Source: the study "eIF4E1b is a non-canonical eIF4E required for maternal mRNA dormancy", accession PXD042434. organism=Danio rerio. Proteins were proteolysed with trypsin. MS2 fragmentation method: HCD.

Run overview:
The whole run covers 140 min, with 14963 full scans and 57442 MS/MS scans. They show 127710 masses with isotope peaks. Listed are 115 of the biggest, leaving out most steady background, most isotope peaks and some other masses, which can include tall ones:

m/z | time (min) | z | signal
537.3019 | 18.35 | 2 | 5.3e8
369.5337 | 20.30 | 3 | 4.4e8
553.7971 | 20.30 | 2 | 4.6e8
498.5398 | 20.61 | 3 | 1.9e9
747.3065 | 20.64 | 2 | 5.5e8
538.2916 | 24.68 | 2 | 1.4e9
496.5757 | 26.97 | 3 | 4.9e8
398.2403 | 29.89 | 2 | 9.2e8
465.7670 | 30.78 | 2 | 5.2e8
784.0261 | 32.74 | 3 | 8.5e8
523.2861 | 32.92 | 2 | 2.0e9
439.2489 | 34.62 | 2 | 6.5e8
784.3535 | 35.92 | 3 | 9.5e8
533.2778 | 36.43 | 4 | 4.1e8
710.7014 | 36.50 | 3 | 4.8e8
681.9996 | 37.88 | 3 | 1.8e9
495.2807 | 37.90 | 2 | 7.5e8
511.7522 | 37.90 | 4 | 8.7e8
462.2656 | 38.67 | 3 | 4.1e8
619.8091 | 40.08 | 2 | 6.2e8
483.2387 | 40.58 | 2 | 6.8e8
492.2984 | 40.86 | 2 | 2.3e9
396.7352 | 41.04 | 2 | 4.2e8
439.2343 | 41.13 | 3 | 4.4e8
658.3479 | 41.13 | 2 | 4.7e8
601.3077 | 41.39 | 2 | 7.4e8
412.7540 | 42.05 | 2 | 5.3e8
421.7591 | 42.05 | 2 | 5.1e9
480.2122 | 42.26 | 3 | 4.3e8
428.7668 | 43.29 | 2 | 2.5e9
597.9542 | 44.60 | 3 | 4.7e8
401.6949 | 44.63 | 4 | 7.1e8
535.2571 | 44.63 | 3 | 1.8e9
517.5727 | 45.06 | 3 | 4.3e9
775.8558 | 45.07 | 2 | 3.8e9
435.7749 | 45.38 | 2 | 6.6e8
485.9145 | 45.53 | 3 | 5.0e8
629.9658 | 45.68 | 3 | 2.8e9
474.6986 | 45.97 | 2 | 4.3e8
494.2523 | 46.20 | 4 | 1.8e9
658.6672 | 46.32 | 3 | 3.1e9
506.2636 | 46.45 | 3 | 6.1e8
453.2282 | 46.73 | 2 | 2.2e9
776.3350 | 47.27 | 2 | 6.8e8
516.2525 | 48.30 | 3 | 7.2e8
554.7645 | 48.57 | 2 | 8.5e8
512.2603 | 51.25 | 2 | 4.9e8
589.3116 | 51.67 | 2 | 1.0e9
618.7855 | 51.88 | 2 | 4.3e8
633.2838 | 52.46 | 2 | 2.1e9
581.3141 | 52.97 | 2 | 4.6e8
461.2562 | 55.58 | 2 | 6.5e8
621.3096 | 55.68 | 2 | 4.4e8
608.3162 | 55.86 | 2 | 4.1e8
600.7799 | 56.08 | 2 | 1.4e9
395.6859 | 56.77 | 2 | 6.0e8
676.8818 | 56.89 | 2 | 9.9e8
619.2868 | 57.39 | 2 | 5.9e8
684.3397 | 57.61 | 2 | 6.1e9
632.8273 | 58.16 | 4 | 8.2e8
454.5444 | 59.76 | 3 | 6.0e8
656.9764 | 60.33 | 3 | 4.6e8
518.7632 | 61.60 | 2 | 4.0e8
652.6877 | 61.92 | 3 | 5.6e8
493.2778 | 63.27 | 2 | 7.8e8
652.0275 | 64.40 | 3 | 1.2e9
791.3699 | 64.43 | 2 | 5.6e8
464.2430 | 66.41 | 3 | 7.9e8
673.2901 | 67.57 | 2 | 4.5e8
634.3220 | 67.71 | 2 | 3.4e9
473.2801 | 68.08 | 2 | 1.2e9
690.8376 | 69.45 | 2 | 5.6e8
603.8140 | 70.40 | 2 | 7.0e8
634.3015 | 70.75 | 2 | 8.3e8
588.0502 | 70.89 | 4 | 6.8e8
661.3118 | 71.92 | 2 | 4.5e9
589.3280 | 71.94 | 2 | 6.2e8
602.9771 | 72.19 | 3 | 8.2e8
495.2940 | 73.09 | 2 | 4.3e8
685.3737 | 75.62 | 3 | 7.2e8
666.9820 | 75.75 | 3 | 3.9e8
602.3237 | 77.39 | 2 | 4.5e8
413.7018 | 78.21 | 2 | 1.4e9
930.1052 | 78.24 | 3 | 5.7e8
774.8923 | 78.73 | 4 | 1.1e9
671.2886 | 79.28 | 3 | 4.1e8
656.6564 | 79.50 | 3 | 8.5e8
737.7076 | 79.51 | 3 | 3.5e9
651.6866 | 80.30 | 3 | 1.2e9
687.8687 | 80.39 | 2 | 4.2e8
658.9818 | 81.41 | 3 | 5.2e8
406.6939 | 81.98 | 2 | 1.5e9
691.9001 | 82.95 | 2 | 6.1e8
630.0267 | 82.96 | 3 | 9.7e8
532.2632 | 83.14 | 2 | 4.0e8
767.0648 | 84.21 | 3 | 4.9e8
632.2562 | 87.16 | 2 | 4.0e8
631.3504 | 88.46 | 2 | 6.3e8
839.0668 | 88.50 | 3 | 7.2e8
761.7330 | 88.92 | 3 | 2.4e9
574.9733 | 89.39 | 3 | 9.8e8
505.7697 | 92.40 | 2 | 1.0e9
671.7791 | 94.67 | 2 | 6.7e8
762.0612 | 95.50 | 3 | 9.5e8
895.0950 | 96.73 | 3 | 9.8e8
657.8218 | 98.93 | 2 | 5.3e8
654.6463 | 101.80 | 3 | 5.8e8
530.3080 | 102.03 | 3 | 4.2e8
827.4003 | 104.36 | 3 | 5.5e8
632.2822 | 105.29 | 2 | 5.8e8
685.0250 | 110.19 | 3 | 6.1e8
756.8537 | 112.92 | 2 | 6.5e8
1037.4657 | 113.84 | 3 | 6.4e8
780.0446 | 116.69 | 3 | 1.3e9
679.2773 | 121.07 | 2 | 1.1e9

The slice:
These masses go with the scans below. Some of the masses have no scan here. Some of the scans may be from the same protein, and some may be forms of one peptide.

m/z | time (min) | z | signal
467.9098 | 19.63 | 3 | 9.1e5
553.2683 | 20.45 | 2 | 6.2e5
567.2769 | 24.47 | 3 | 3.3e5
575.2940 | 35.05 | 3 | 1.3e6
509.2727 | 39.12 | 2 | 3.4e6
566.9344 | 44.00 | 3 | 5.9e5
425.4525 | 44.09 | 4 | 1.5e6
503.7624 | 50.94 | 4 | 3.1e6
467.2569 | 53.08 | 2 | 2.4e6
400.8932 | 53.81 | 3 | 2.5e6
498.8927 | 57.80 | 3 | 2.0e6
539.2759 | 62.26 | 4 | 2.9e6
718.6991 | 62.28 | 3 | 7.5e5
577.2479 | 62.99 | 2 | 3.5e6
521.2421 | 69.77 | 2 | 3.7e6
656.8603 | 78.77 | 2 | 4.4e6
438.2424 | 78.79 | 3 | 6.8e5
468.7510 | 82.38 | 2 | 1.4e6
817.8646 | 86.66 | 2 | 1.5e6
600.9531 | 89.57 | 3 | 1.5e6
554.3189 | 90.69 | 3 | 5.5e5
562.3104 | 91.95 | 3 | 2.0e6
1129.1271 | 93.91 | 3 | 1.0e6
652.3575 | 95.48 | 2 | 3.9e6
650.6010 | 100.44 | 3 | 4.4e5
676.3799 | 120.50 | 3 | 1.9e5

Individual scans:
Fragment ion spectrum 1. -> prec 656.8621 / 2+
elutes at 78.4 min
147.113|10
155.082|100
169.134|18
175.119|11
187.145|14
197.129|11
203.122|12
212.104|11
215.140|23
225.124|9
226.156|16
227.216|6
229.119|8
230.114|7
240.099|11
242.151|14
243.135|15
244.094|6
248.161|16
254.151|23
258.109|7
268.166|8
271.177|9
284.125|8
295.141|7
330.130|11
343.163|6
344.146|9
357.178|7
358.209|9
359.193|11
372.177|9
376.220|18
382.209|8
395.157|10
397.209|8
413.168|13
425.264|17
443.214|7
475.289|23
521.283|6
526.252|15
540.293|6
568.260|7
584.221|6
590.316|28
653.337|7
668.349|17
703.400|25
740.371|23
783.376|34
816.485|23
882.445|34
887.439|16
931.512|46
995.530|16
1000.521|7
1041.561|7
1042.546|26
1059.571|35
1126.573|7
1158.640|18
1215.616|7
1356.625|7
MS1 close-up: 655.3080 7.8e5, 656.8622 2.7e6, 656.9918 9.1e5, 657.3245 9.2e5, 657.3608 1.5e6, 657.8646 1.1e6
Peptide call: GPVQDLLDVQTK [0.99]
Identified fragments:
147.113 → y1
248.161 → y2
376.220 → y3
475.289 → y4
590.316 → y5
703.400 → y6
816.485 → y7
931.512 → y8
1059.571 → y9
1158.640 → y10
155.082 → b2
254.151 → b3
382.209 → b4
358.209 → y3-H2O
359.193 → y3-NH3
1041.561 → y9-H2O
1042.546 → y9-NH3
521.283 → y9-H2O²⁺
226.156 → a3
169.134 → int(PV-CO)
197.129 → int(PV)
212.104 → int(QT-H2O)
229.119 → int(DL)
230.114 → int(QT)
244.094 → int(QD)
343.163 → int(VQD)
357.178 → int(QDL)
Probable co-eluting peptide: LQQELDDMLVDQDHLR, 3+, precursor 656.66. Ions: y1 175.119, b2 242.151, y3 425.264, y4 540.293, y5 668.349, y6 783.376, y7 882.445, y8 995.530, y9 1126.573, y11 1356.625

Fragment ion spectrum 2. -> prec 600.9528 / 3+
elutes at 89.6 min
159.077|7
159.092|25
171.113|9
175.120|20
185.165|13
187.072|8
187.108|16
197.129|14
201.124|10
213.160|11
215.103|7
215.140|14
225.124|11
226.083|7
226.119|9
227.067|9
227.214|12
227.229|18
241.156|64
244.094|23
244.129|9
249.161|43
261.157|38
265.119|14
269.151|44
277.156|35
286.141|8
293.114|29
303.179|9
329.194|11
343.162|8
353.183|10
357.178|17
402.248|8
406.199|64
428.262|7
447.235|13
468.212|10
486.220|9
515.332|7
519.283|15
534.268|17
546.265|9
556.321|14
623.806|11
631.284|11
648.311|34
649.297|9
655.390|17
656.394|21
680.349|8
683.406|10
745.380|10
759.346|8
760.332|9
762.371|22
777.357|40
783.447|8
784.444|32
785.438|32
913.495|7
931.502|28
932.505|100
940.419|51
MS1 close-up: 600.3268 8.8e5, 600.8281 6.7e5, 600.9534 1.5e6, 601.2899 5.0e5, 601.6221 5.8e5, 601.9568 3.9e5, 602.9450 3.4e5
Peptide call: IYEIQDVYENSWNK [0.99]
Identified fragments:
261.157 → y2
447.235 → y3
534.268 → y4
648.311 → y5
777.357 → y6
940.419 → y7
277.156 → b2
406.199 → b3
519.283 → b4
762.371 → b6
244.129 → y2-NH3
631.284 → y5-NH3
759.346 → y6-H2O
760.332 → y6-NH3
249.161 → a2
343.162 → int(QDV)
357.178 → int(IQD)
486.220 → int(EIQD)
159.092 → imm. W

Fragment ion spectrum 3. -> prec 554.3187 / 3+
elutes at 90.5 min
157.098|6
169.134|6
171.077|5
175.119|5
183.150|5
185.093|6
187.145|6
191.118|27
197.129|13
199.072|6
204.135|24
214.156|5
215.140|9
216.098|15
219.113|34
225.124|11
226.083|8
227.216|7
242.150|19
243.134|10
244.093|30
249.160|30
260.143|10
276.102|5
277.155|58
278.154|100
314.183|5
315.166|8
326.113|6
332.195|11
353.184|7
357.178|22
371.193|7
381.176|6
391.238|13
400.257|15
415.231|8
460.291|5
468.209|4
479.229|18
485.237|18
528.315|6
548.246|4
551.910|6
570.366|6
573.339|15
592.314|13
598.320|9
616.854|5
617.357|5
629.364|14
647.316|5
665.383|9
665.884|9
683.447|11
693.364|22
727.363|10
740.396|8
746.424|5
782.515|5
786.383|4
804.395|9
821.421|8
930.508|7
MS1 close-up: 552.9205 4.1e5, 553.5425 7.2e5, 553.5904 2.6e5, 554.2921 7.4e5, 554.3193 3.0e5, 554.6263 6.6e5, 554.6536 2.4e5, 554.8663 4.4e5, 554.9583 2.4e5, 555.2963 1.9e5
Peptide call: FALPSPEHVLGLPVGK [0.99]
Identified fragments:
204.135 → y2
400.257 → y4
570.366 → y6
683.447 → y7
782.515 → y8
460.291 → y9²⁺
573.339 → y11²⁺
616.854 → y12²⁺
665.383 → y13²⁺
219.113 → b2
332.195 → b3
314.183 → b3-H2O
191.118 → a2
548.246 → int(PSPEH)
647.316 → int(PSPEHV)
617.357 → y12²⁺ isotope
665.884 → y13²⁺ isotope
Probable co-eluting peptide: NELQIELQTLM[+15.9949]QGK, 3+, precursor 554.29. Ions: b2 244.093, b3 357.178, y4 479.229, b4 485.237, y5 592.314, b5 598.320, y6 693.364, b6 727.363, y7 821.421

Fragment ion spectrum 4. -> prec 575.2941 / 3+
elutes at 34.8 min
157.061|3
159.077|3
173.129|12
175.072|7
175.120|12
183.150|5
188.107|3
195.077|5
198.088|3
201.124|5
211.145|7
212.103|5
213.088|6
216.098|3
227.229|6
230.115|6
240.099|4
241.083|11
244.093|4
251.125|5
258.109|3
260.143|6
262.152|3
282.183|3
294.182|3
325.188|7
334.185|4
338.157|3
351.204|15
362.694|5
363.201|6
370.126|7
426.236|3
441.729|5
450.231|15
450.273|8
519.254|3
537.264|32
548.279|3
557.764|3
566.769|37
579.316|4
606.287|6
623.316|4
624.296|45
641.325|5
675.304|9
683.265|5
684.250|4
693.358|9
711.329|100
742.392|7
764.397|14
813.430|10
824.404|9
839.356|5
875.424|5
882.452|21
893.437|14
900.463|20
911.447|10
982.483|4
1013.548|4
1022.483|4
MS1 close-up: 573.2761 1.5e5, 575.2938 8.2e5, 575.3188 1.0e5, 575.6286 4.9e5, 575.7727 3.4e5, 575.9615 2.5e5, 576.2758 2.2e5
Peptide call: KMPLNTGASISSSSTSR [0.99]
Identified fragments:
175.120 → y1
262.152 → y2
363.201 → y3
450.231 → y4
537.264 → y5
624.296 → y6
711.329 → y7
911.447 → y9
982.483 → y10
260.143 → b2
742.392 → b7
813.430 → b8
900.463 → b9
1013.548 → b10
519.254 → y5-H2O
606.287 → y6-H2O
893.437 → y9-H2O
1022.483 → y11-NH3
334.185 → b6-H2O²⁺
362.694 → b7-H2O²⁺
882.452 → b9-H2O
441.729 → b9-H2O²⁺
157.061 → int(SS-H2O)
159.077 → int(TG)
173.129 → int(SI-CO)
175.072 → int(SS)
183.150 → int(PL-CO)
198.088 → int(NT-H2O)
201.124 → int(SI)
211.145 → int(PL)
212.103 → int(TGA-H2O)
216.098 → int(NT)
230.115 → int(TGA)
325.188 → int(PLN)
426.236 → int(PLNT)

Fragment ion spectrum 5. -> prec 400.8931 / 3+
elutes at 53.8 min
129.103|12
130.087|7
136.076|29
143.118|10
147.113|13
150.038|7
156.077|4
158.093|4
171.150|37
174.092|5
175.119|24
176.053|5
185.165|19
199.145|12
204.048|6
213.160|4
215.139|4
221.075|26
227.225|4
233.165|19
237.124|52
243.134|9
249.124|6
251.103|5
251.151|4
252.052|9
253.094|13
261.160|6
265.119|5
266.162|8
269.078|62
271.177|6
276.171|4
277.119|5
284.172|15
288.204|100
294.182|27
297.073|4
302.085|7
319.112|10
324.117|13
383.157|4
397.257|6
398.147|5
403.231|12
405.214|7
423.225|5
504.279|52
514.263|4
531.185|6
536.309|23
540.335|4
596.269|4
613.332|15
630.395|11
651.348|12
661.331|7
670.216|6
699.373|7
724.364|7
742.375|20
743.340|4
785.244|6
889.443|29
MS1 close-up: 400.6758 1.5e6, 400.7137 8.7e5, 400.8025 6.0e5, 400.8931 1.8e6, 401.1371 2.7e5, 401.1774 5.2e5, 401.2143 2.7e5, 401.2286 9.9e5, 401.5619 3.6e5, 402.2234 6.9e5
Peptide call: VVIFESELHK [0.99]
Identified fragments:
147.113 → y1
284.172 → y2
397.257 → y3
613.332 → y5
742.375 → y6
889.443 → y7
199.145 → b2
129.103 → y1-H2O
130.087 → y1-NH3
266.162 → y2-H2O
724.364 → y6-H2O
171.150 → a2

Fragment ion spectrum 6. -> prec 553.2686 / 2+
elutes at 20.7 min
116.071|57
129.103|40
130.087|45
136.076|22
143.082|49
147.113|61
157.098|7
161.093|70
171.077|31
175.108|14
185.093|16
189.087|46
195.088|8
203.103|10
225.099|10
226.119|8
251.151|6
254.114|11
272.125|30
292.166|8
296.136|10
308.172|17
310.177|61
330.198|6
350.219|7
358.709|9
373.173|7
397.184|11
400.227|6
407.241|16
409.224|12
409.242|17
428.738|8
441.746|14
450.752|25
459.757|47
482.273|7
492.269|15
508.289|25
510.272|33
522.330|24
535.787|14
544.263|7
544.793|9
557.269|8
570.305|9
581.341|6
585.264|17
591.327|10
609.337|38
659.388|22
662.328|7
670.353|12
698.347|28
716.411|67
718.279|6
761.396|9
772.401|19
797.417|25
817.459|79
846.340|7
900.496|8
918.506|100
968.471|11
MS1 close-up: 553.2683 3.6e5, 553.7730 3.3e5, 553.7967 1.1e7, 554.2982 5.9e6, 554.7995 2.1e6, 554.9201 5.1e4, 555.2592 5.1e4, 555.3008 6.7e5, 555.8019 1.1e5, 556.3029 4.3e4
Peptide call: HSGSDYAQLK [0.75]
Identified fragments:
147.113 → y1
968.471 → y9
225.099 → b2
718.279 → b7
846.340 → b8
129.103 → y1-H2O
130.087 → y1-NH3
544.263 → precursor-H2O²⁺
136.076 → imm. Y

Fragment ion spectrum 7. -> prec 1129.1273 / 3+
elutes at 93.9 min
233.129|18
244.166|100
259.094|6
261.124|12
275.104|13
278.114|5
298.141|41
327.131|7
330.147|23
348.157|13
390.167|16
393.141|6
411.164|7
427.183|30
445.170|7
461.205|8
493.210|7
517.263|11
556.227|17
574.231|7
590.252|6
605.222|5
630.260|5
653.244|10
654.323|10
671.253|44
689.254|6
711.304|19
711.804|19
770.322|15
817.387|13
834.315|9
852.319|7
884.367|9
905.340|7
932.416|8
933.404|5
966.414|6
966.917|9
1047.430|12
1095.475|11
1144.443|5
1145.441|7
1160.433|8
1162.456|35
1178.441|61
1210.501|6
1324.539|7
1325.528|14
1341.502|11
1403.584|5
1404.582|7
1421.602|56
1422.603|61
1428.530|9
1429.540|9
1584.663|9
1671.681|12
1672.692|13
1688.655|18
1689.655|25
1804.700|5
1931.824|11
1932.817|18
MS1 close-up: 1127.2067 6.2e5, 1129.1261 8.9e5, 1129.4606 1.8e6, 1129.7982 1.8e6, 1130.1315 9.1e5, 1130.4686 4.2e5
Peptide call: [+42.0106]-SYPAEEEDVNYDPYSYPNDYDYHTGDPK [0.99]
Identified fragments:
244.166 → y2
517.263 → y5
654.323 → y6
817.387 → y7
932.416 → y8
1095.475 → y9
1210.501 → y10
1324.539 → y11
1421.602 → y12
711.304 → y12²⁺
1584.663 → y13
1671.681 → y14
1931.824 → y16
966.414 → y16²⁺
390.167 → b3
461.205 → b4
590.252 → b5
1403.584 → y12-H2O
1404.582 → y12-NH3
1325.528 → y22-NH3²⁺
275.104 → b2-H2O
298.141 → int(PAE)
327.131 → int(PND)
330.147 → int(PYS-H2O)
348.157 → int(PYS)
393.141 → int(NYD)
411.164 → int(HTGD)
427.183 → int(PAEE)
556.227 → int(PAEEE)
605.222 → int(PNDYD)
671.253 → int(PAEEED)
711.804 → y12²⁺ isotope
966.917 → y16²⁺ isotope
1422.603 → y12 isotope
1672.692 → y14 isotope
1932.817 → y16 isotope

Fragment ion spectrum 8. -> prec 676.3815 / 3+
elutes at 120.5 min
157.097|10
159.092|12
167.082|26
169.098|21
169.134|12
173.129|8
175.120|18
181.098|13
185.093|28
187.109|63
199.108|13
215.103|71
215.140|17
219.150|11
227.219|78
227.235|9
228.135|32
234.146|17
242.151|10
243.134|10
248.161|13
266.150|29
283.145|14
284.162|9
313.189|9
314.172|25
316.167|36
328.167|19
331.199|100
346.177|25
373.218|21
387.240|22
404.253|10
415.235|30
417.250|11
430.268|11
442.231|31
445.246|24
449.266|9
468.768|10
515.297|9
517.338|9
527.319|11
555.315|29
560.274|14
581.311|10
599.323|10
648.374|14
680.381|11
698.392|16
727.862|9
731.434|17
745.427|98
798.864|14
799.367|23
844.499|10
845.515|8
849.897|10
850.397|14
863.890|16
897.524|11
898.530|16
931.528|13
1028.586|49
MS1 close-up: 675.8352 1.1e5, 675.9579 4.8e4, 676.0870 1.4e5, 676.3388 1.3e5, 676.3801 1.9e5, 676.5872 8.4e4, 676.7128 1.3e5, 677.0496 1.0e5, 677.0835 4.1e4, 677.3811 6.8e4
Peptide call: DVVQIPTFVPSVPAFVPSK [0.99]
Identified fragments:
234.146 → y2
331.199 → y3
430.268 → y4
648.374 → y6
745.427 → y7
373.218 → y7²⁺
844.499 → y8
931.528 → y9
1028.586 → y10
215.103 → b2
314.172 → b3
442.231 → b4
555.315 → b5
313.189 → y3-H2O
157.097 → y3-H2O²⁺
187.109 → a2
527.319 → a5
167.082 → int(PS-H2O)
169.098 → int(PA)
181.098 → int(PT-H2O)
185.093 → int(PS)
199.108 → int(PT)
228.135 → int(VQ)
242.151 → int(QI)
266.150 → int(VPS-H2O)
284.162 → int(VPS)
316.167 → int(PAF)
328.167 → int(PTF-H2O)
346.177 → int(PTF)
415.235 → int(VPAF)
445.246 → int(PTFV)
599.323 → int(PSVPAF)

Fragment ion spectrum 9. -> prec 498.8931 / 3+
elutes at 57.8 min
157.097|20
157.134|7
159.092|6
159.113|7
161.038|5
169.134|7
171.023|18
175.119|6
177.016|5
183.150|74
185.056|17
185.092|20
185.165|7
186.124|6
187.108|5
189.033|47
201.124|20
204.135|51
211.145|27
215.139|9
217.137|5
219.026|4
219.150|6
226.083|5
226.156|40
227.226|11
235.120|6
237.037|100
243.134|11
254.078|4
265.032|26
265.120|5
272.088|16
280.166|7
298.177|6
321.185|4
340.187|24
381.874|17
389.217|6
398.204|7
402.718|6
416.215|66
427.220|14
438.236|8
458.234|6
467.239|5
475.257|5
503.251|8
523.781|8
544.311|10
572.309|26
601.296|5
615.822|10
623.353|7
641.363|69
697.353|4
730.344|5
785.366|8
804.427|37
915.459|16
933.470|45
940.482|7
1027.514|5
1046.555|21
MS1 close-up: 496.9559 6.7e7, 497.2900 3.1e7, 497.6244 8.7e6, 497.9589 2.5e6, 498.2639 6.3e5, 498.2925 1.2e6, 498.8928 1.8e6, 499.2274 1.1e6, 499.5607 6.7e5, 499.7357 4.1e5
Peptide call: DC[+45.9877]SPIEYPKPDGK [0.90]
Identified fragments:
204.135 → y2
416.215 → y4
544.311 → y5
641.363 → y6
321.185 → y6²⁺
804.427 → y7
402.718 → y7²⁺
933.470 → y8
467.239 → y8²⁺
1046.555 → y9
523.781 → y9²⁺
572.309 → y10²⁺
381.874 → y10³⁺
615.822 → y11²⁺
265.032 → b2
186.124 → y2-H2O
187.108 → y2-NH3
398.204 → y4-H2O
623.353 → y6-H2O
915.459 → y8-H2O
458.234 → y8-H2O²⁺
237.037 → a2
157.097 → int(SP-CO)
183.150 → int(PI-CO)
185.092 → int(SP)
211.145 → int(PI)
215.139 → int(IE-CO)
226.156 → int(PK)
243.134 → int(IE)
280.166 → int(SPI-H2O)
298.177 → int(SPI)
340.187 → int(PIE)
389.217 → int(YPK)
427.220 → int(SPIE)
438.236 → int(PKPD)
503.251 → int(PIEY)

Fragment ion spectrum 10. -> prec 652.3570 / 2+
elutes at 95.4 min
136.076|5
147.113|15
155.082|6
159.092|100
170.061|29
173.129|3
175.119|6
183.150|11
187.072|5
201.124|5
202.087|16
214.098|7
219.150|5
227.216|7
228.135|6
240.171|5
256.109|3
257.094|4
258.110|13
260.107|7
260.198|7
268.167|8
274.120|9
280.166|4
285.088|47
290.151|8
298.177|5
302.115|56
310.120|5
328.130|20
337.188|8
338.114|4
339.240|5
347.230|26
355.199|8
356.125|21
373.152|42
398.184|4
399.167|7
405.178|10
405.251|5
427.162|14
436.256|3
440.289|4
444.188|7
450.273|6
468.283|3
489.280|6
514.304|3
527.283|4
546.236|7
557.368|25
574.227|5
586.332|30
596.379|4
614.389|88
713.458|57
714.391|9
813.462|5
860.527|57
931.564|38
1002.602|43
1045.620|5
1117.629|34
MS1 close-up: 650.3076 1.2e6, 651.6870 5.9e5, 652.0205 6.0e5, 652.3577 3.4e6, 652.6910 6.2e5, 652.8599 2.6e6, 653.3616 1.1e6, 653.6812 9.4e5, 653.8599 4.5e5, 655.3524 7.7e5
Peptide call: WDAAFVGPISIK [0.99]
Identified fragments:
147.113 → y1
260.198 → y2
347.230 → y3
557.368 → y5
614.389 → y6
713.458 → y7
860.527 → y8
931.564 → y9
1002.602 → y10
1117.629 → y11
302.115 → b2
373.152 → b3
444.188 → b4
596.379 → y6-H2O
274.120 → a2
155.082 → int(GP)
173.129 → int(IS-CO)
187.072 → int(DA)
201.124 → int(IS)
258.110 → int(DAA)
268.167 → int(GPI)
280.166 → int(PIS-H2O)
290.151 → int(AAF)
298.177 → int(PIS)
355.199 → int(GPIS)
405.178 → int(DAAF)
159.092 → imm. W

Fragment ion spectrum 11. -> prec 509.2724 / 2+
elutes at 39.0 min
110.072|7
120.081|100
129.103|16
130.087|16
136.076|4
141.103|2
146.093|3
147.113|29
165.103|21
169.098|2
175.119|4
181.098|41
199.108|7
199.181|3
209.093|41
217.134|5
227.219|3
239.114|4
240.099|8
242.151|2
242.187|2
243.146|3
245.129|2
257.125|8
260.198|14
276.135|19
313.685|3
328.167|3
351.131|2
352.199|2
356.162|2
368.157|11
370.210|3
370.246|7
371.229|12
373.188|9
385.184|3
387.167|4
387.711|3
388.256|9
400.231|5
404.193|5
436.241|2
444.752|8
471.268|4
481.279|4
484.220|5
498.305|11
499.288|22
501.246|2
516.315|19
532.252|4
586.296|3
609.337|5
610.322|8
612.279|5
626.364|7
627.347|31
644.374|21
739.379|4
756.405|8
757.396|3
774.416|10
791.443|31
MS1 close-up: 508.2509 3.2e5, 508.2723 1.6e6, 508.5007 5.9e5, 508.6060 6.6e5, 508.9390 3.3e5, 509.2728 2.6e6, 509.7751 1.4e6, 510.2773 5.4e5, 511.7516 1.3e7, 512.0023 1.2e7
Peptide call: EPFQQQLK [0.99]
Identified fragments:
147.113 → y1
260.198 → y2
388.256 → y3
516.315 → y4
644.374 → y5
791.443 → y6
444.752 → y7²⁺
129.103 → y1-H2O
130.087 → y1-NH3
242.187 → y2-H2O
370.246 → y3-H2O
371.229 → y3-NH3
498.305 → y4-H2O
499.288 → y4-NH3
627.347 → y5-NH3
774.416 → y6-NH3
387.711 → y6-NH3²⁺
436.241 → y7-NH3²⁺
209.093 → b2-H2O
356.162 → b3-H2O
484.220 → b4-H2O
612.279 → b5-H2O
199.108 → a2
217.134 → int(PF-CO)
242.151 → int(QL)
245.129 → int(PF)
257.125 → int(QQ)
276.135 → int(FQ)
370.210 → int(QQL)
373.188 → int(PFQ)
385.184 → int(QQQ)
404.193 → int(FQQ)
501.246 → int(PFQQ)
532.252 → int(FQQQ)
120.081 → imm. F

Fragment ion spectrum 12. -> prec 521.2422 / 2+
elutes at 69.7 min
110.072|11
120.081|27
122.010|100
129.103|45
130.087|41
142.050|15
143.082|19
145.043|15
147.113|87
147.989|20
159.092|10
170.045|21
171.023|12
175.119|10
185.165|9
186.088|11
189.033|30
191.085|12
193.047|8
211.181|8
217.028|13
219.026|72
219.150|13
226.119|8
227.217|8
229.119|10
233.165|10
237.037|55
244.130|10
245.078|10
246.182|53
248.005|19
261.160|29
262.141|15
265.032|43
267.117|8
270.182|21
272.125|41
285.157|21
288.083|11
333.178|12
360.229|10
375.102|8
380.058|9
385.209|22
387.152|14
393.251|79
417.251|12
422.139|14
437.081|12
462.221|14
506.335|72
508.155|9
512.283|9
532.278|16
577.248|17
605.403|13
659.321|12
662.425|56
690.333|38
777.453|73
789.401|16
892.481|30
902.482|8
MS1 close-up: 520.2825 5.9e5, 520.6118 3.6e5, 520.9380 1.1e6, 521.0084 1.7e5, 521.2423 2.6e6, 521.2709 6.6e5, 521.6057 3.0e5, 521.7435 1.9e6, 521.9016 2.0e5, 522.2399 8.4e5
Peptide call: C[+45.9877]DDGVIFVK [0.40]
Identified fragments:
147.113 → y1
246.182 → y2
393.251 → y3
506.335 → y4
605.403 → y5
662.425 → y6
777.453 → y7
892.481 → y8
265.032 → b2
380.058 → b3
437.081 → b4
129.103 → y1-H2O
130.087 → y1-NH3
122.010 → a1
237.037 → a2
233.165 → int(IF-CO)
261.160 → int(IF)
270.182 → int(GVI)
272.125 → int(DGV)
288.083 → int(DDG)
360.229 → int(VIF)
385.209 → int(DGVI)
387.152 → int(DDGV)
417.251 → int(GVIF)
120.081 → imm. F

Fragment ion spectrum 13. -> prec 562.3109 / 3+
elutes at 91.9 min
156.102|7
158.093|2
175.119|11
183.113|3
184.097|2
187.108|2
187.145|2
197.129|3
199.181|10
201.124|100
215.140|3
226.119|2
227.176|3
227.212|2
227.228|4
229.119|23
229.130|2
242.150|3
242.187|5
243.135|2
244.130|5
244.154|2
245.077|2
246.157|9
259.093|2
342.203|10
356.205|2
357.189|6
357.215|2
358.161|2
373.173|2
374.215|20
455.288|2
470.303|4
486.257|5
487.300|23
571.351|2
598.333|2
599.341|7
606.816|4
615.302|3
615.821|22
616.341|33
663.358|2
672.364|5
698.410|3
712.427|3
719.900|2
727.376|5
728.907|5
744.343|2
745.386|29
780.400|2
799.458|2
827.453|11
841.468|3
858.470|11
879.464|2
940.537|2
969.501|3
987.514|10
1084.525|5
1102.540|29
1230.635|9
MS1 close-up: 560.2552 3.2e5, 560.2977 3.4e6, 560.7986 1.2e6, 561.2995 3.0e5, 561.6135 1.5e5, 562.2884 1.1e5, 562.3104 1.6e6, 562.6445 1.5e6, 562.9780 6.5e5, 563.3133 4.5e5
Peptide call: DILLKDELEEIQAR [0.99]
Identified fragments:
175.119 → y1
246.157 → y2
374.215 → y3
487.300 → y4
244.154 → y4²⁺
616.341 → y5
745.386 → y6
858.470 → y7
987.514 → y8
1102.540 → y9
1230.635 → y10
615.821 → y10²⁺
672.364 → y11²⁺
728.907 → y12²⁺
229.119 → b2
342.203 → b3
455.288 → b4
698.410 → b6
827.453 → b7
940.537 → b8
158.093 → y1-NH3
229.130 → y2-NH3
356.205 → y3-H2O
357.189 → y3-NH3
598.333 → y5-H2O
727.376 → y6-H2O
969.501 → y8-H2O
1084.525 → y9-H2O
606.816 → y10-H2O²⁺
663.358 → y11-H2O²⁺
719.900 → y12-H2O²⁺
201.124 → a2
799.458 → a7
199.181 → int(IL-CO)
215.140 → int(EL-CO)
227.176 → int(IL)
242.150 → int(IQ)
242.187 → int(LK)
243.135 → int(EL)
244.130 → int(KD)
245.077 → int(DE)
259.093 → int(EE)
357.215 → int(LKD)
358.161 → int(DEL)
373.173 → int(KDE)
486.257 → int(LKDE)

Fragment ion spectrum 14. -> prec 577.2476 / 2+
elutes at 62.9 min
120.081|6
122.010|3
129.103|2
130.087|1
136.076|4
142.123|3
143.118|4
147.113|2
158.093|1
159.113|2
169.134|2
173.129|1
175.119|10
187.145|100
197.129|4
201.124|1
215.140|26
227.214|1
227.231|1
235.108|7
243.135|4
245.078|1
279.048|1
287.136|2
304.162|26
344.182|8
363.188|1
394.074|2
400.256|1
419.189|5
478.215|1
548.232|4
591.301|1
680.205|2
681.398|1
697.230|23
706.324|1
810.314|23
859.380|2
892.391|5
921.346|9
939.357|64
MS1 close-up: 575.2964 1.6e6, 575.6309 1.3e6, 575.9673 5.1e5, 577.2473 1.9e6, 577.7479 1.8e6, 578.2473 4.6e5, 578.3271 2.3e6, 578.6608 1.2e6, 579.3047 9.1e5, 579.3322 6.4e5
Peptide call: TIEIC[+45.9877]EDER [0.90]
Identified fragments:
175.119 → y1
304.162 → y2
419.189 → y3
548.232 → y4
697.230 → y5
810.314 → y6
939.357 → y7
215.140 → b2
344.182 → b3
158.093 → y1-NH3
287.136 → y2-NH3
680.205 → y5-NH3
921.346 → y7-H2O
197.129 → b2-H2O
187.145 → a2
243.135 → int(IE)
245.078 → int(ED)
279.048 → int(C[+45.9877]E)
394.074 → int(C[+45.9877]ED)

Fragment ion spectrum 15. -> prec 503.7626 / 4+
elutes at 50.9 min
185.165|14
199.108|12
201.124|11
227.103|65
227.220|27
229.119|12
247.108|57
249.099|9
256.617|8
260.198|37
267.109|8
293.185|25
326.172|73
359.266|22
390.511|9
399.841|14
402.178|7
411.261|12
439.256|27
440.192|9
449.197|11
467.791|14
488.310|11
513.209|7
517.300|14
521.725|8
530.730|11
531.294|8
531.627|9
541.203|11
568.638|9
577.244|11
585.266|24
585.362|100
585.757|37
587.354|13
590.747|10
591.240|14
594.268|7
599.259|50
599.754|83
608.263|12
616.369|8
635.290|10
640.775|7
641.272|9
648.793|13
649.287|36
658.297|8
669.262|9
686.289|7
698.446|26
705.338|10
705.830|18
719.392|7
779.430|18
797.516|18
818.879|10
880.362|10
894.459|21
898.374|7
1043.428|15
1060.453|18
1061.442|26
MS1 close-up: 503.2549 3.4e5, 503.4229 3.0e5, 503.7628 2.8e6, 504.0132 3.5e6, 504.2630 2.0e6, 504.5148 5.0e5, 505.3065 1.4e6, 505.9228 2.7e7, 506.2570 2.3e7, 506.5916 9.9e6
Peptide call: QYEHQQTYHVIPEVIK [0.99]
Identified fragments:
260.198 → y2
359.266 → y3
488.310 → y4
585.362 → y5
293.185 → y5²⁺
698.446 → y6
797.516 → y7
467.791 → y8²⁺
531.294 → y13³⁺
686.289 → b5
608.263 → b9²⁺
719.392 → y12-NH3²⁺
541.203 → b4-NH3
669.262 → b5-NH3
898.374 → b7-NH3
449.197 → b7-H2O²⁺
1060.453 → b8-H2O
1061.442 → b8-NH3
530.730 → b8-H2O²⁺
599.259 → b9-H2O²⁺
599.754 → b9-NH3²⁺
648.793 → b10-H2O²⁺
649.287 → b10-NH3²⁺
705.338 → b11-H2O²⁺
705.830 → b11-NH3²⁺
818.879 → b13-NH3²⁺
658.297 → a5
199.108 → int(PE-CO)
201.124 → int(EV-CO)
227.103 → int(PE)
229.119 → int(EV)
249.099 → int(EH-H2O)
267.109 → int(EH)
326.172 → int(PEV)
402.178 → int(TYH)
439.256 → int(VIPE)
531.627 → y13³⁺ isotope

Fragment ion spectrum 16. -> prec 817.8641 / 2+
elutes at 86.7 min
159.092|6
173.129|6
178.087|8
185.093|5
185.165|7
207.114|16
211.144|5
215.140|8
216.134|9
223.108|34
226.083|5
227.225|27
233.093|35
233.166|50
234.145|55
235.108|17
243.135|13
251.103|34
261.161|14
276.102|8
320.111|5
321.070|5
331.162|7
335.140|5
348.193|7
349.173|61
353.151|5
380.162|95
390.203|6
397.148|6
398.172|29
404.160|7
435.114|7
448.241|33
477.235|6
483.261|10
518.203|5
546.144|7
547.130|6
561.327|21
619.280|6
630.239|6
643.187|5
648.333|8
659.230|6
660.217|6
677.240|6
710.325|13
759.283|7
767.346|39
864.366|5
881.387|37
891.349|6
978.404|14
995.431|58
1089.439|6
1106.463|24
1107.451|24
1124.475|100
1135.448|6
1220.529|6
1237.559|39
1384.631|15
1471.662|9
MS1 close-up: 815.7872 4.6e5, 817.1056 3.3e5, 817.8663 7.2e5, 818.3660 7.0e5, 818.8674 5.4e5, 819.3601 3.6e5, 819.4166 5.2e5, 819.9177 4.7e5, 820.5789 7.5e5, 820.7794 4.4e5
Peptide call: YSFIENNGC[+45.9877]LVDSK [0.90]
Identified fragments:
234.145 → y2
349.173 → y3
448.241 → y4
561.327 → y5
710.325 → y6
767.346 → y7
881.387 → y8
995.431 → y9
1124.475 → y10
1237.559 → y11
619.280 → y11²⁺
1384.631 → y12
1471.662 → y13
251.103 → b2
398.172 → b3
216.134 → y2-H2O
331.162 → y3-H2O
864.366 → y8-NH3
978.404 → y9-NH3
1106.463 → y10-H2O
1107.451 → y10-NH3
1220.529 → y11-NH3
233.093 → b2-H2O
380.162 → b3-H2O
223.108 → a2
207.114 → int(SF-CO)
215.140 → int(IE-CO)
233.166 → int(FI-CO)
235.108 → int(SF)
243.135 → int(IE)
261.161 → int(FI)
320.111 → int(GC[+45.9877]L)
321.070 → int(NGC[+45.9877])
348.193 → int(SFI)
390.203 → int(FIE)
435.114 → int(NNGC[+45.9877])
477.235 → int(SFIE)

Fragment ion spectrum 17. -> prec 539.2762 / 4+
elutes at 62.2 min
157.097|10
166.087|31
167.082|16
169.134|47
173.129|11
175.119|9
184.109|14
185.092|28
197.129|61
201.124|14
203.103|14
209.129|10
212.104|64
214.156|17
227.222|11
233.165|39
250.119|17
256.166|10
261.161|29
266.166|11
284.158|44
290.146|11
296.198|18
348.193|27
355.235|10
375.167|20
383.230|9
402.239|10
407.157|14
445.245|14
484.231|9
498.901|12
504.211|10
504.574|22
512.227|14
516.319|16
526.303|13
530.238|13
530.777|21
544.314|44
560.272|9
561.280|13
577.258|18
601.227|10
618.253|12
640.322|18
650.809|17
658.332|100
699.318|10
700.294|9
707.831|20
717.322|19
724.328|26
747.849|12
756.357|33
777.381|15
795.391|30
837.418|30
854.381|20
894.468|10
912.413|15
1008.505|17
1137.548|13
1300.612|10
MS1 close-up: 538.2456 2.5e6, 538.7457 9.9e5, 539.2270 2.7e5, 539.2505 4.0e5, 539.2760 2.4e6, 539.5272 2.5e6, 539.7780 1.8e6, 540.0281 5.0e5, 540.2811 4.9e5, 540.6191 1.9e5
Peptide call: FLSPVVPNYENVHPNYHK [0.99]
Identified fragments:
561.280 → y4
658.332 → y5
795.391 → y6
894.468 → y7
1008.505 → y8
1137.548 → y9
1300.612 → y10
650.809 → y10²⁺
707.831 → y11²⁺
756.357 → y12²⁺
504.574 → y12³⁺
261.161 → b2
348.193 → b3
445.245 → b4
544.314 → b5
560.272 → y9-H2O²⁺
699.318 → y11-NH3²⁺
747.849 → y12-NH3²⁺
526.303 → b5-H2O
233.165 → a2
516.319 → a5
296.198 → int(PVV)
375.167 → int(PNY)
383.230 → int(SPVV)
407.157 → int(NYE)
504.211 → int(PNYE)
512.227 → int(HPNY)
618.253 → int(PNYEN)
717.322 → int(PNYENV)

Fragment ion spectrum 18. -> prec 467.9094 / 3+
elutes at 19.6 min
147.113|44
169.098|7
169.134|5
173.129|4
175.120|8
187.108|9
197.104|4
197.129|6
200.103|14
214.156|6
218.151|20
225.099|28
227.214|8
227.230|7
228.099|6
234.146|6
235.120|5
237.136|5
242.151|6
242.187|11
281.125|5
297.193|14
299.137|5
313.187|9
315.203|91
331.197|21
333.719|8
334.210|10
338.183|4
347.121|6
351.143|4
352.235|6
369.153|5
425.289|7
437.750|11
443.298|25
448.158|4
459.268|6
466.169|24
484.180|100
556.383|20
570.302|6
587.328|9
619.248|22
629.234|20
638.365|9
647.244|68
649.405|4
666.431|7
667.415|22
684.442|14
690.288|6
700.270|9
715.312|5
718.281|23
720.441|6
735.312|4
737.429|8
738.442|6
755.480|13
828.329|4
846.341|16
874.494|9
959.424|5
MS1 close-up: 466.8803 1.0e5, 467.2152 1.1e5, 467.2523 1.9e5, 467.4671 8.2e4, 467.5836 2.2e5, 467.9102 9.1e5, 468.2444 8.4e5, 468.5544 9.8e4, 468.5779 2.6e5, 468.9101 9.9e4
Peptide call: HSGSDYAQLKPAK [0.99]
Identified fragments:
147.113 → y1
218.151 → y2
315.203 → y3
443.298 → y4
556.383 → y5
684.442 → y6
755.480 → y7
225.099 → b2
369.153 → b4
484.180 → b5
647.244 → b6
718.281 → b7
846.341 → b8
959.424 → b9
297.193 → y3-H2O
425.289 → y4-H2O
667.415 → y6-NH3
334.210 → y6-NH3²⁺
351.143 → b4-H2O
466.169 → b5-H2O
629.234 → b6-H2O
700.270 → b7-H2O
828.329 → b8-H2O
197.104 → a2
619.248 → a6
690.288 → a7
169.098 → int(PA)
200.103 → int(AQ)
214.156 → int(QL-CO)
242.151 → int(QL)
242.187 → int(LK)
313.187 → int(AQL)
347.121 → int(SGSD)

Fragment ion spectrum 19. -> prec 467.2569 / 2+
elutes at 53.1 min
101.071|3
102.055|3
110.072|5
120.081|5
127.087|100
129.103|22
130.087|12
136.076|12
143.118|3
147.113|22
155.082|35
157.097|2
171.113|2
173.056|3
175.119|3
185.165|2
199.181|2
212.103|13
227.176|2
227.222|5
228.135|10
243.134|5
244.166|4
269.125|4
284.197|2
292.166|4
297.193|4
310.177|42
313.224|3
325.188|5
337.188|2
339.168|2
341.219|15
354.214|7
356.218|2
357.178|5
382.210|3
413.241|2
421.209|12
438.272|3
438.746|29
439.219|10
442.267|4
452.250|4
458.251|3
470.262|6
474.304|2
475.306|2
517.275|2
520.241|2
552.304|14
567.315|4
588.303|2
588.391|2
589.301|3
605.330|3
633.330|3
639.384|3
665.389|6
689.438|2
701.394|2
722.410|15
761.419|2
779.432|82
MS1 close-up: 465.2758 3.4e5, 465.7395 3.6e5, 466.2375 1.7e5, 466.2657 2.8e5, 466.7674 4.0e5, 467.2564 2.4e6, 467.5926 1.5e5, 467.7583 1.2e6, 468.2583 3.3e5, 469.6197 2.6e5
Peptide call: GPGGLLEYK [0.99]
Identified fragments:
147.113 → y1
310.177 → y2
439.219 → y3
552.304 → y4
665.389 → y5
722.410 → y6
779.432 → y7
438.746 → y8²⁺
155.082 → b2
212.103 → b3
269.125 → b4
382.210 → b5
129.103 → y1-H2O
130.087 → y1-NH3
292.166 → y2-H2O
421.209 → y3-H2O
761.419 → y7-H2O
127.087 → a2
354.214 → a5
458.251 → precursor-H2O²⁺
143.118 → int(GL-CO)
171.113 → int(GL)
199.181 → int(LL-CO)
227.176 → int(LL)
228.135 → int(GGL)
243.134 → int(LE)
284.197 → int(GLL)
325.188 → int(PGGL)
341.219 → int(GGLL)
356.218 → int(LLE)
413.241 → int(GLLE)
438.272 → int(PGGLL)
567.315 → int(PGGLLE)
102.055 → imm. E
136.076 → imm. Y

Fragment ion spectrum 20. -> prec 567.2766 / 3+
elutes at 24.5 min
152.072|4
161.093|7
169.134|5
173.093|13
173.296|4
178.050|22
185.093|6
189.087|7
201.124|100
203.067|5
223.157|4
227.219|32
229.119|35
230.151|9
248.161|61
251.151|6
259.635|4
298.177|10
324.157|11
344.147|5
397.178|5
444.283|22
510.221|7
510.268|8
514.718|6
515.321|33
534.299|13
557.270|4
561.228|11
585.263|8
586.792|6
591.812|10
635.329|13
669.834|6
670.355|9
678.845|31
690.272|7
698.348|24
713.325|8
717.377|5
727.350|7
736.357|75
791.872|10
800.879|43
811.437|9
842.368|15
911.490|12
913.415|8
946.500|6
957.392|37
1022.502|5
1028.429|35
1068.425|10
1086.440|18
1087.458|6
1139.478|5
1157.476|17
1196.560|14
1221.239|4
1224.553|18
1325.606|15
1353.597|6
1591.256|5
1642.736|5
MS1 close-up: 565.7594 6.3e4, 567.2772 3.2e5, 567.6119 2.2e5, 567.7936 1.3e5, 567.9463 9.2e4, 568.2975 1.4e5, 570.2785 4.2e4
Peptide call: VEDSSDRPPSDAPVTK [0.99]
Identified fragments:
248.161 → y2
444.283 → y4
515.321 → y5
717.377 → y7
911.490 → y9
534.299 → y10²⁺
591.812 → y11²⁺
635.329 → y12²⁺
678.845 → y13²⁺
736.357 → y14²⁺
800.879 → y15²⁺
229.119 → b2
344.147 → b3
1353.597 → b13
230.151 → y2-H2O
669.834 → y13-H2O²⁺
727.350 → y14-H2O²⁺
791.872 → y15-H2O²⁺
201.124 → a2
1325.606 → a13
185.093 → int(PS)
203.067 → int(DS)
298.177 → int(PVT)

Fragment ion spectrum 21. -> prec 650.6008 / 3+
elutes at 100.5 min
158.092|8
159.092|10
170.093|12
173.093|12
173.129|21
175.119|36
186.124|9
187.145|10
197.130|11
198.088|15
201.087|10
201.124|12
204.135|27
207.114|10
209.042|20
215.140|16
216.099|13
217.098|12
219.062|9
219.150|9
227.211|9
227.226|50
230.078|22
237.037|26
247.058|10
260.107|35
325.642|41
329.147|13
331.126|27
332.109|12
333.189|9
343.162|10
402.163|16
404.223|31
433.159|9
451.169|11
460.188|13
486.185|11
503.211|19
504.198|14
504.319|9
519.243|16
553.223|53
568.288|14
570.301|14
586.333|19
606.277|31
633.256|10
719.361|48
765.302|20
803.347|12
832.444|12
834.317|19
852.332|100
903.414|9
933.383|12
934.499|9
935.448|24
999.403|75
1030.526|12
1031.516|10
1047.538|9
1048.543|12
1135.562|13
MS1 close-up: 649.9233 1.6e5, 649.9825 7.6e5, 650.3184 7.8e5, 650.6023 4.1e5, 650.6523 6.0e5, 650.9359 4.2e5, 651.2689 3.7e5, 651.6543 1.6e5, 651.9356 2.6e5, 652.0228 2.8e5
Peptide call: C[+45.9877]SLTATNDVFSDPC[+45.9877]AGTR [0.90]
Identified fragments:
175.119 → y1
333.189 → y3
404.223 → y4
553.223 → y5
325.642 → y6²⁺
765.302 → y7
999.403 → y9
237.037 → b2
451.169 → b4
852.332 → b8
158.092 → y1-NH3
633.256 → y6-NH3
332.109 → b3-H2O
433.159 → b4-H2O
504.198 → b5-H2O
834.317 → b8-H2O
933.383 → b9-H2O
209.042 → a2
173.093 → int(TA)
173.129 → int(SL-CO)
187.145 → int(LT-CO)
197.130 → int(LT-H2O)
198.088 → int(TN-H2O)
201.124 → int(SL)
215.140 → int(LT)
216.099 → int(TN)
219.062 → int(PC[+45.9877]-CO)
230.078 → int(ND)
247.058 → int(PC[+45.9877])
329.147 → int(NDV)
331.126 → int(TND)
402.163 → int(ATND)
Probable co-eluting peptide: MQAELDNVNTLLSDAEGK, 3+, precursor 649.98. Ions: y2 204.135, b2 260.107, b4 460.188, y5 519.243, y6 606.277, y7 719.361, y8 832.444, y10 1047.538

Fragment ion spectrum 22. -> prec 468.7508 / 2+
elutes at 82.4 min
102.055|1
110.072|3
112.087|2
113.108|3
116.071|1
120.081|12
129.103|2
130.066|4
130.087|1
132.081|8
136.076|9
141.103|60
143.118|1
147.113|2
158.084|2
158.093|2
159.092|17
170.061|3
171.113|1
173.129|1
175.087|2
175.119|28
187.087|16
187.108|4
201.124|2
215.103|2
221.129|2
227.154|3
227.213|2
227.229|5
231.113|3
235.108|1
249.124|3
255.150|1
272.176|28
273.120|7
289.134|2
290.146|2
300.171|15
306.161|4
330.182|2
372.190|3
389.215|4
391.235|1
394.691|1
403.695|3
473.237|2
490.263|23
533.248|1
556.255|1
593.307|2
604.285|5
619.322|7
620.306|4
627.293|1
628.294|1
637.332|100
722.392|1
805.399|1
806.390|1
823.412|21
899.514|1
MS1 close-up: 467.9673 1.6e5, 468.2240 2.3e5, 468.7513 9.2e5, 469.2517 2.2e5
Peptide call: LWFTVDR [0.99]
Identified fragments:
175.119 → y1
290.146 → y2
389.215 → y3
490.263 → y4
637.332 → y5
823.412 → y6
300.171 → b2
158.093 → y1-NH3
273.120 → y2-NH3
372.190 → y3-NH3
473.237 → y4-NH3
619.322 → y5-H2O
620.306 → y5-NH3
805.399 → y6-H2O
806.390 → y6-NH3
403.695 → y6-NH3²⁺
272.176 → a2
173.129 → int(TV-CO)
187.108 → int(VD-CO)
201.124 → int(TV)
215.103 → int(VD)
221.129 → int(FT-CO)
231.113 → int(FT-H2O)
249.124 → int(FT)
112.087 → imm. R-NH3
120.081 → imm. F
159.092 → imm. W

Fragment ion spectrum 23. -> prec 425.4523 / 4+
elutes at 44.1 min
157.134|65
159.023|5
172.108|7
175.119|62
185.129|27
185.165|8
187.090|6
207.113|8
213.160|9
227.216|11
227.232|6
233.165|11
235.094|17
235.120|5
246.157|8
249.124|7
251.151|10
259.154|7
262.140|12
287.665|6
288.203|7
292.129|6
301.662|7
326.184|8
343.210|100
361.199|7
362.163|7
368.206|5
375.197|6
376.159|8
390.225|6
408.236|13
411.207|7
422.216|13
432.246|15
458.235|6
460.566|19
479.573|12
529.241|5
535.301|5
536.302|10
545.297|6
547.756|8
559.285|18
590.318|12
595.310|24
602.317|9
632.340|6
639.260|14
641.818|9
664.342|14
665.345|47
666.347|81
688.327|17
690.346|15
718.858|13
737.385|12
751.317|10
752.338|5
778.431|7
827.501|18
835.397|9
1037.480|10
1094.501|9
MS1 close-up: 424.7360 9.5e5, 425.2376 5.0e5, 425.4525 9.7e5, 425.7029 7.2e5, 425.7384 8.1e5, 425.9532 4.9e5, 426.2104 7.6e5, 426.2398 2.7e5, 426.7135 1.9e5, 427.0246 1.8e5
Peptide call: LC[+45.9877]GPGRPHFETDPAR [0.90]
Identified fragments:
175.119 → y1
246.157 → y2
343.210 → y3
172.108 → y3²⁺
458.235 → y4
559.285 → y5
688.327 → y6
835.397 → y7
641.818 → y11²⁺
690.346 → y12²⁺
460.566 → y12³⁺
718.858 → y13²⁺
479.573 → y13³⁺
529.241 → y14³⁺
326.184 → y3-NH3
235.094 → a2
368.206 → int(GPGR)
408.236 → int(PGRP)
545.297 → int(PGRPH)

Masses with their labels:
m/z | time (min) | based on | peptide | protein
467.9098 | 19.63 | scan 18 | HSGSDYAQLKPAK | etfdh
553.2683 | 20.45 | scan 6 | HSGSDYAQLK (uncertain) | etfdh, if the peptide is right
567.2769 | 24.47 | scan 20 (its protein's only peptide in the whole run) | VEDSSDRPPSDAPVTK | sipa1l1 (rests on one peptide)
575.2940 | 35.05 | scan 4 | KMPLNTGASISSSSTSR | eif3l
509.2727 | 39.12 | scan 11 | EPFQQQLK | eif3l
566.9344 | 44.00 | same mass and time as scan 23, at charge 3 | LC[+45.9877]GPGRPHFETDPAR | DEAD (Asp-Glu-Ala-Asp) box polypeptide 41 (E9QFV1)
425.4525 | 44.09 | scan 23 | LC[+45.9877]GPGRPHFETDPAR | DEAD (Asp-Glu-Ala-Asp) box polypeptide 41 (E9QFV1)
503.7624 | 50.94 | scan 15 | QYEHQQTYHVIPEVIK | eif3l
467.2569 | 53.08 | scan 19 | GPGGLLEYK | cyb5r1
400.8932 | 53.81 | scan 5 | VVIFESELHK | zp3e
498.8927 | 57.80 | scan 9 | DC[+45.9877]SPIEYPKPDGK | etfdh
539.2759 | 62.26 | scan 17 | FLSPVVPNYENVHPNYHK | eif3l
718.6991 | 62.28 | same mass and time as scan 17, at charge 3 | FLSPVVPNYENVHPNYHK | eif3l
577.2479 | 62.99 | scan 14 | TIEIC[+45.9877]EDER | DEAD (Asp-Glu-Ala-Asp) box polypeptide 41 (E9QFV1)
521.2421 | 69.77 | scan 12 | C[+45.9877]DDGVIFVK (only a guess) | DEAD (Asp-Glu-Ala-Asp) box polypeptide 41 (E9QFV1), if the peptide is right
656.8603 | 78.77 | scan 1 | GPVQDLLDVQTK | zp3e
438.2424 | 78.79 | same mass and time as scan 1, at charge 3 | GPVQDLLDVQTK | zp3e
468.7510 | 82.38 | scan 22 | LWFTVDR | cyb5r1
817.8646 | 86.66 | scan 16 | YSFIENNGC[+45.9877]LVDSK | zp3e
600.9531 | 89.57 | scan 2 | IYEIQDVYENSWNK | eif3l
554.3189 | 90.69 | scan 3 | FALPSPEHVLGLPVGK | cyb5r1
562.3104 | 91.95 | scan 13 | DILLKDELEEIQAR | cyb5r1
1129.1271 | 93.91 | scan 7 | [+42.0106]-SYPAEEEDVNYDPYSYPNDYDYHTGDPK | eif3l
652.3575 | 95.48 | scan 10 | WDAAFVGPISIK | zp3e
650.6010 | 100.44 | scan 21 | C[+45.9877]SLTATNDVFSDPC[+45.9877]AGTR | DEAD (Asp-Glu-Ala-Asp) box polypeptide 41 (E9QFV1)
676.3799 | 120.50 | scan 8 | DVVQIPTFVPSVPAFVPSK | zp3e

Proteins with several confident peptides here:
- Scans 1, 5, 8, 10 and 16: 5 peptides of Zona pellucida sperm-binding protein 3 (zp3e, A7MBZ6). These scans cover residues 39-57, 74-85, 169-178, 312-325 and 419-430 of its 437 residues.
- Scans 2, 4, 7, 11, 15 and 17: 6 peptides of Eukaryotic translation initiation factor 3 subunit L (eif3l, Q7T2A5). These scans cover residues 2-29, 37-52, 87-100, 419-444 and 558-574 of its 576 residues.
- Scans 3, 13, 19 and 22: 4 peptides of NADH-cytochrome b5 reductase (cyb5r1, Q7ZVF8). These scans cover residues 65-80, 147-155, 218-231 and 238-244 of its 304 residues.
- Scans 9 and 18: 2 peptides of Electron transfer flavoprotein-ubiquinone oxidoreductase (etfdh, Q66I16). These scans cover residues 488-513 of its 617 residues. Scan 6 may belong here too.
- Scans 14, 21 and 23: 3 peptides of DEAD (Asp-Glu-Ala-Asp) box polypeptide 41 (si:ch1073-75o15.3, E9QFV1). These scans cover residues 67-81, 128-136 and 194-211 of its 222 residues. Scan 12 may belong here too.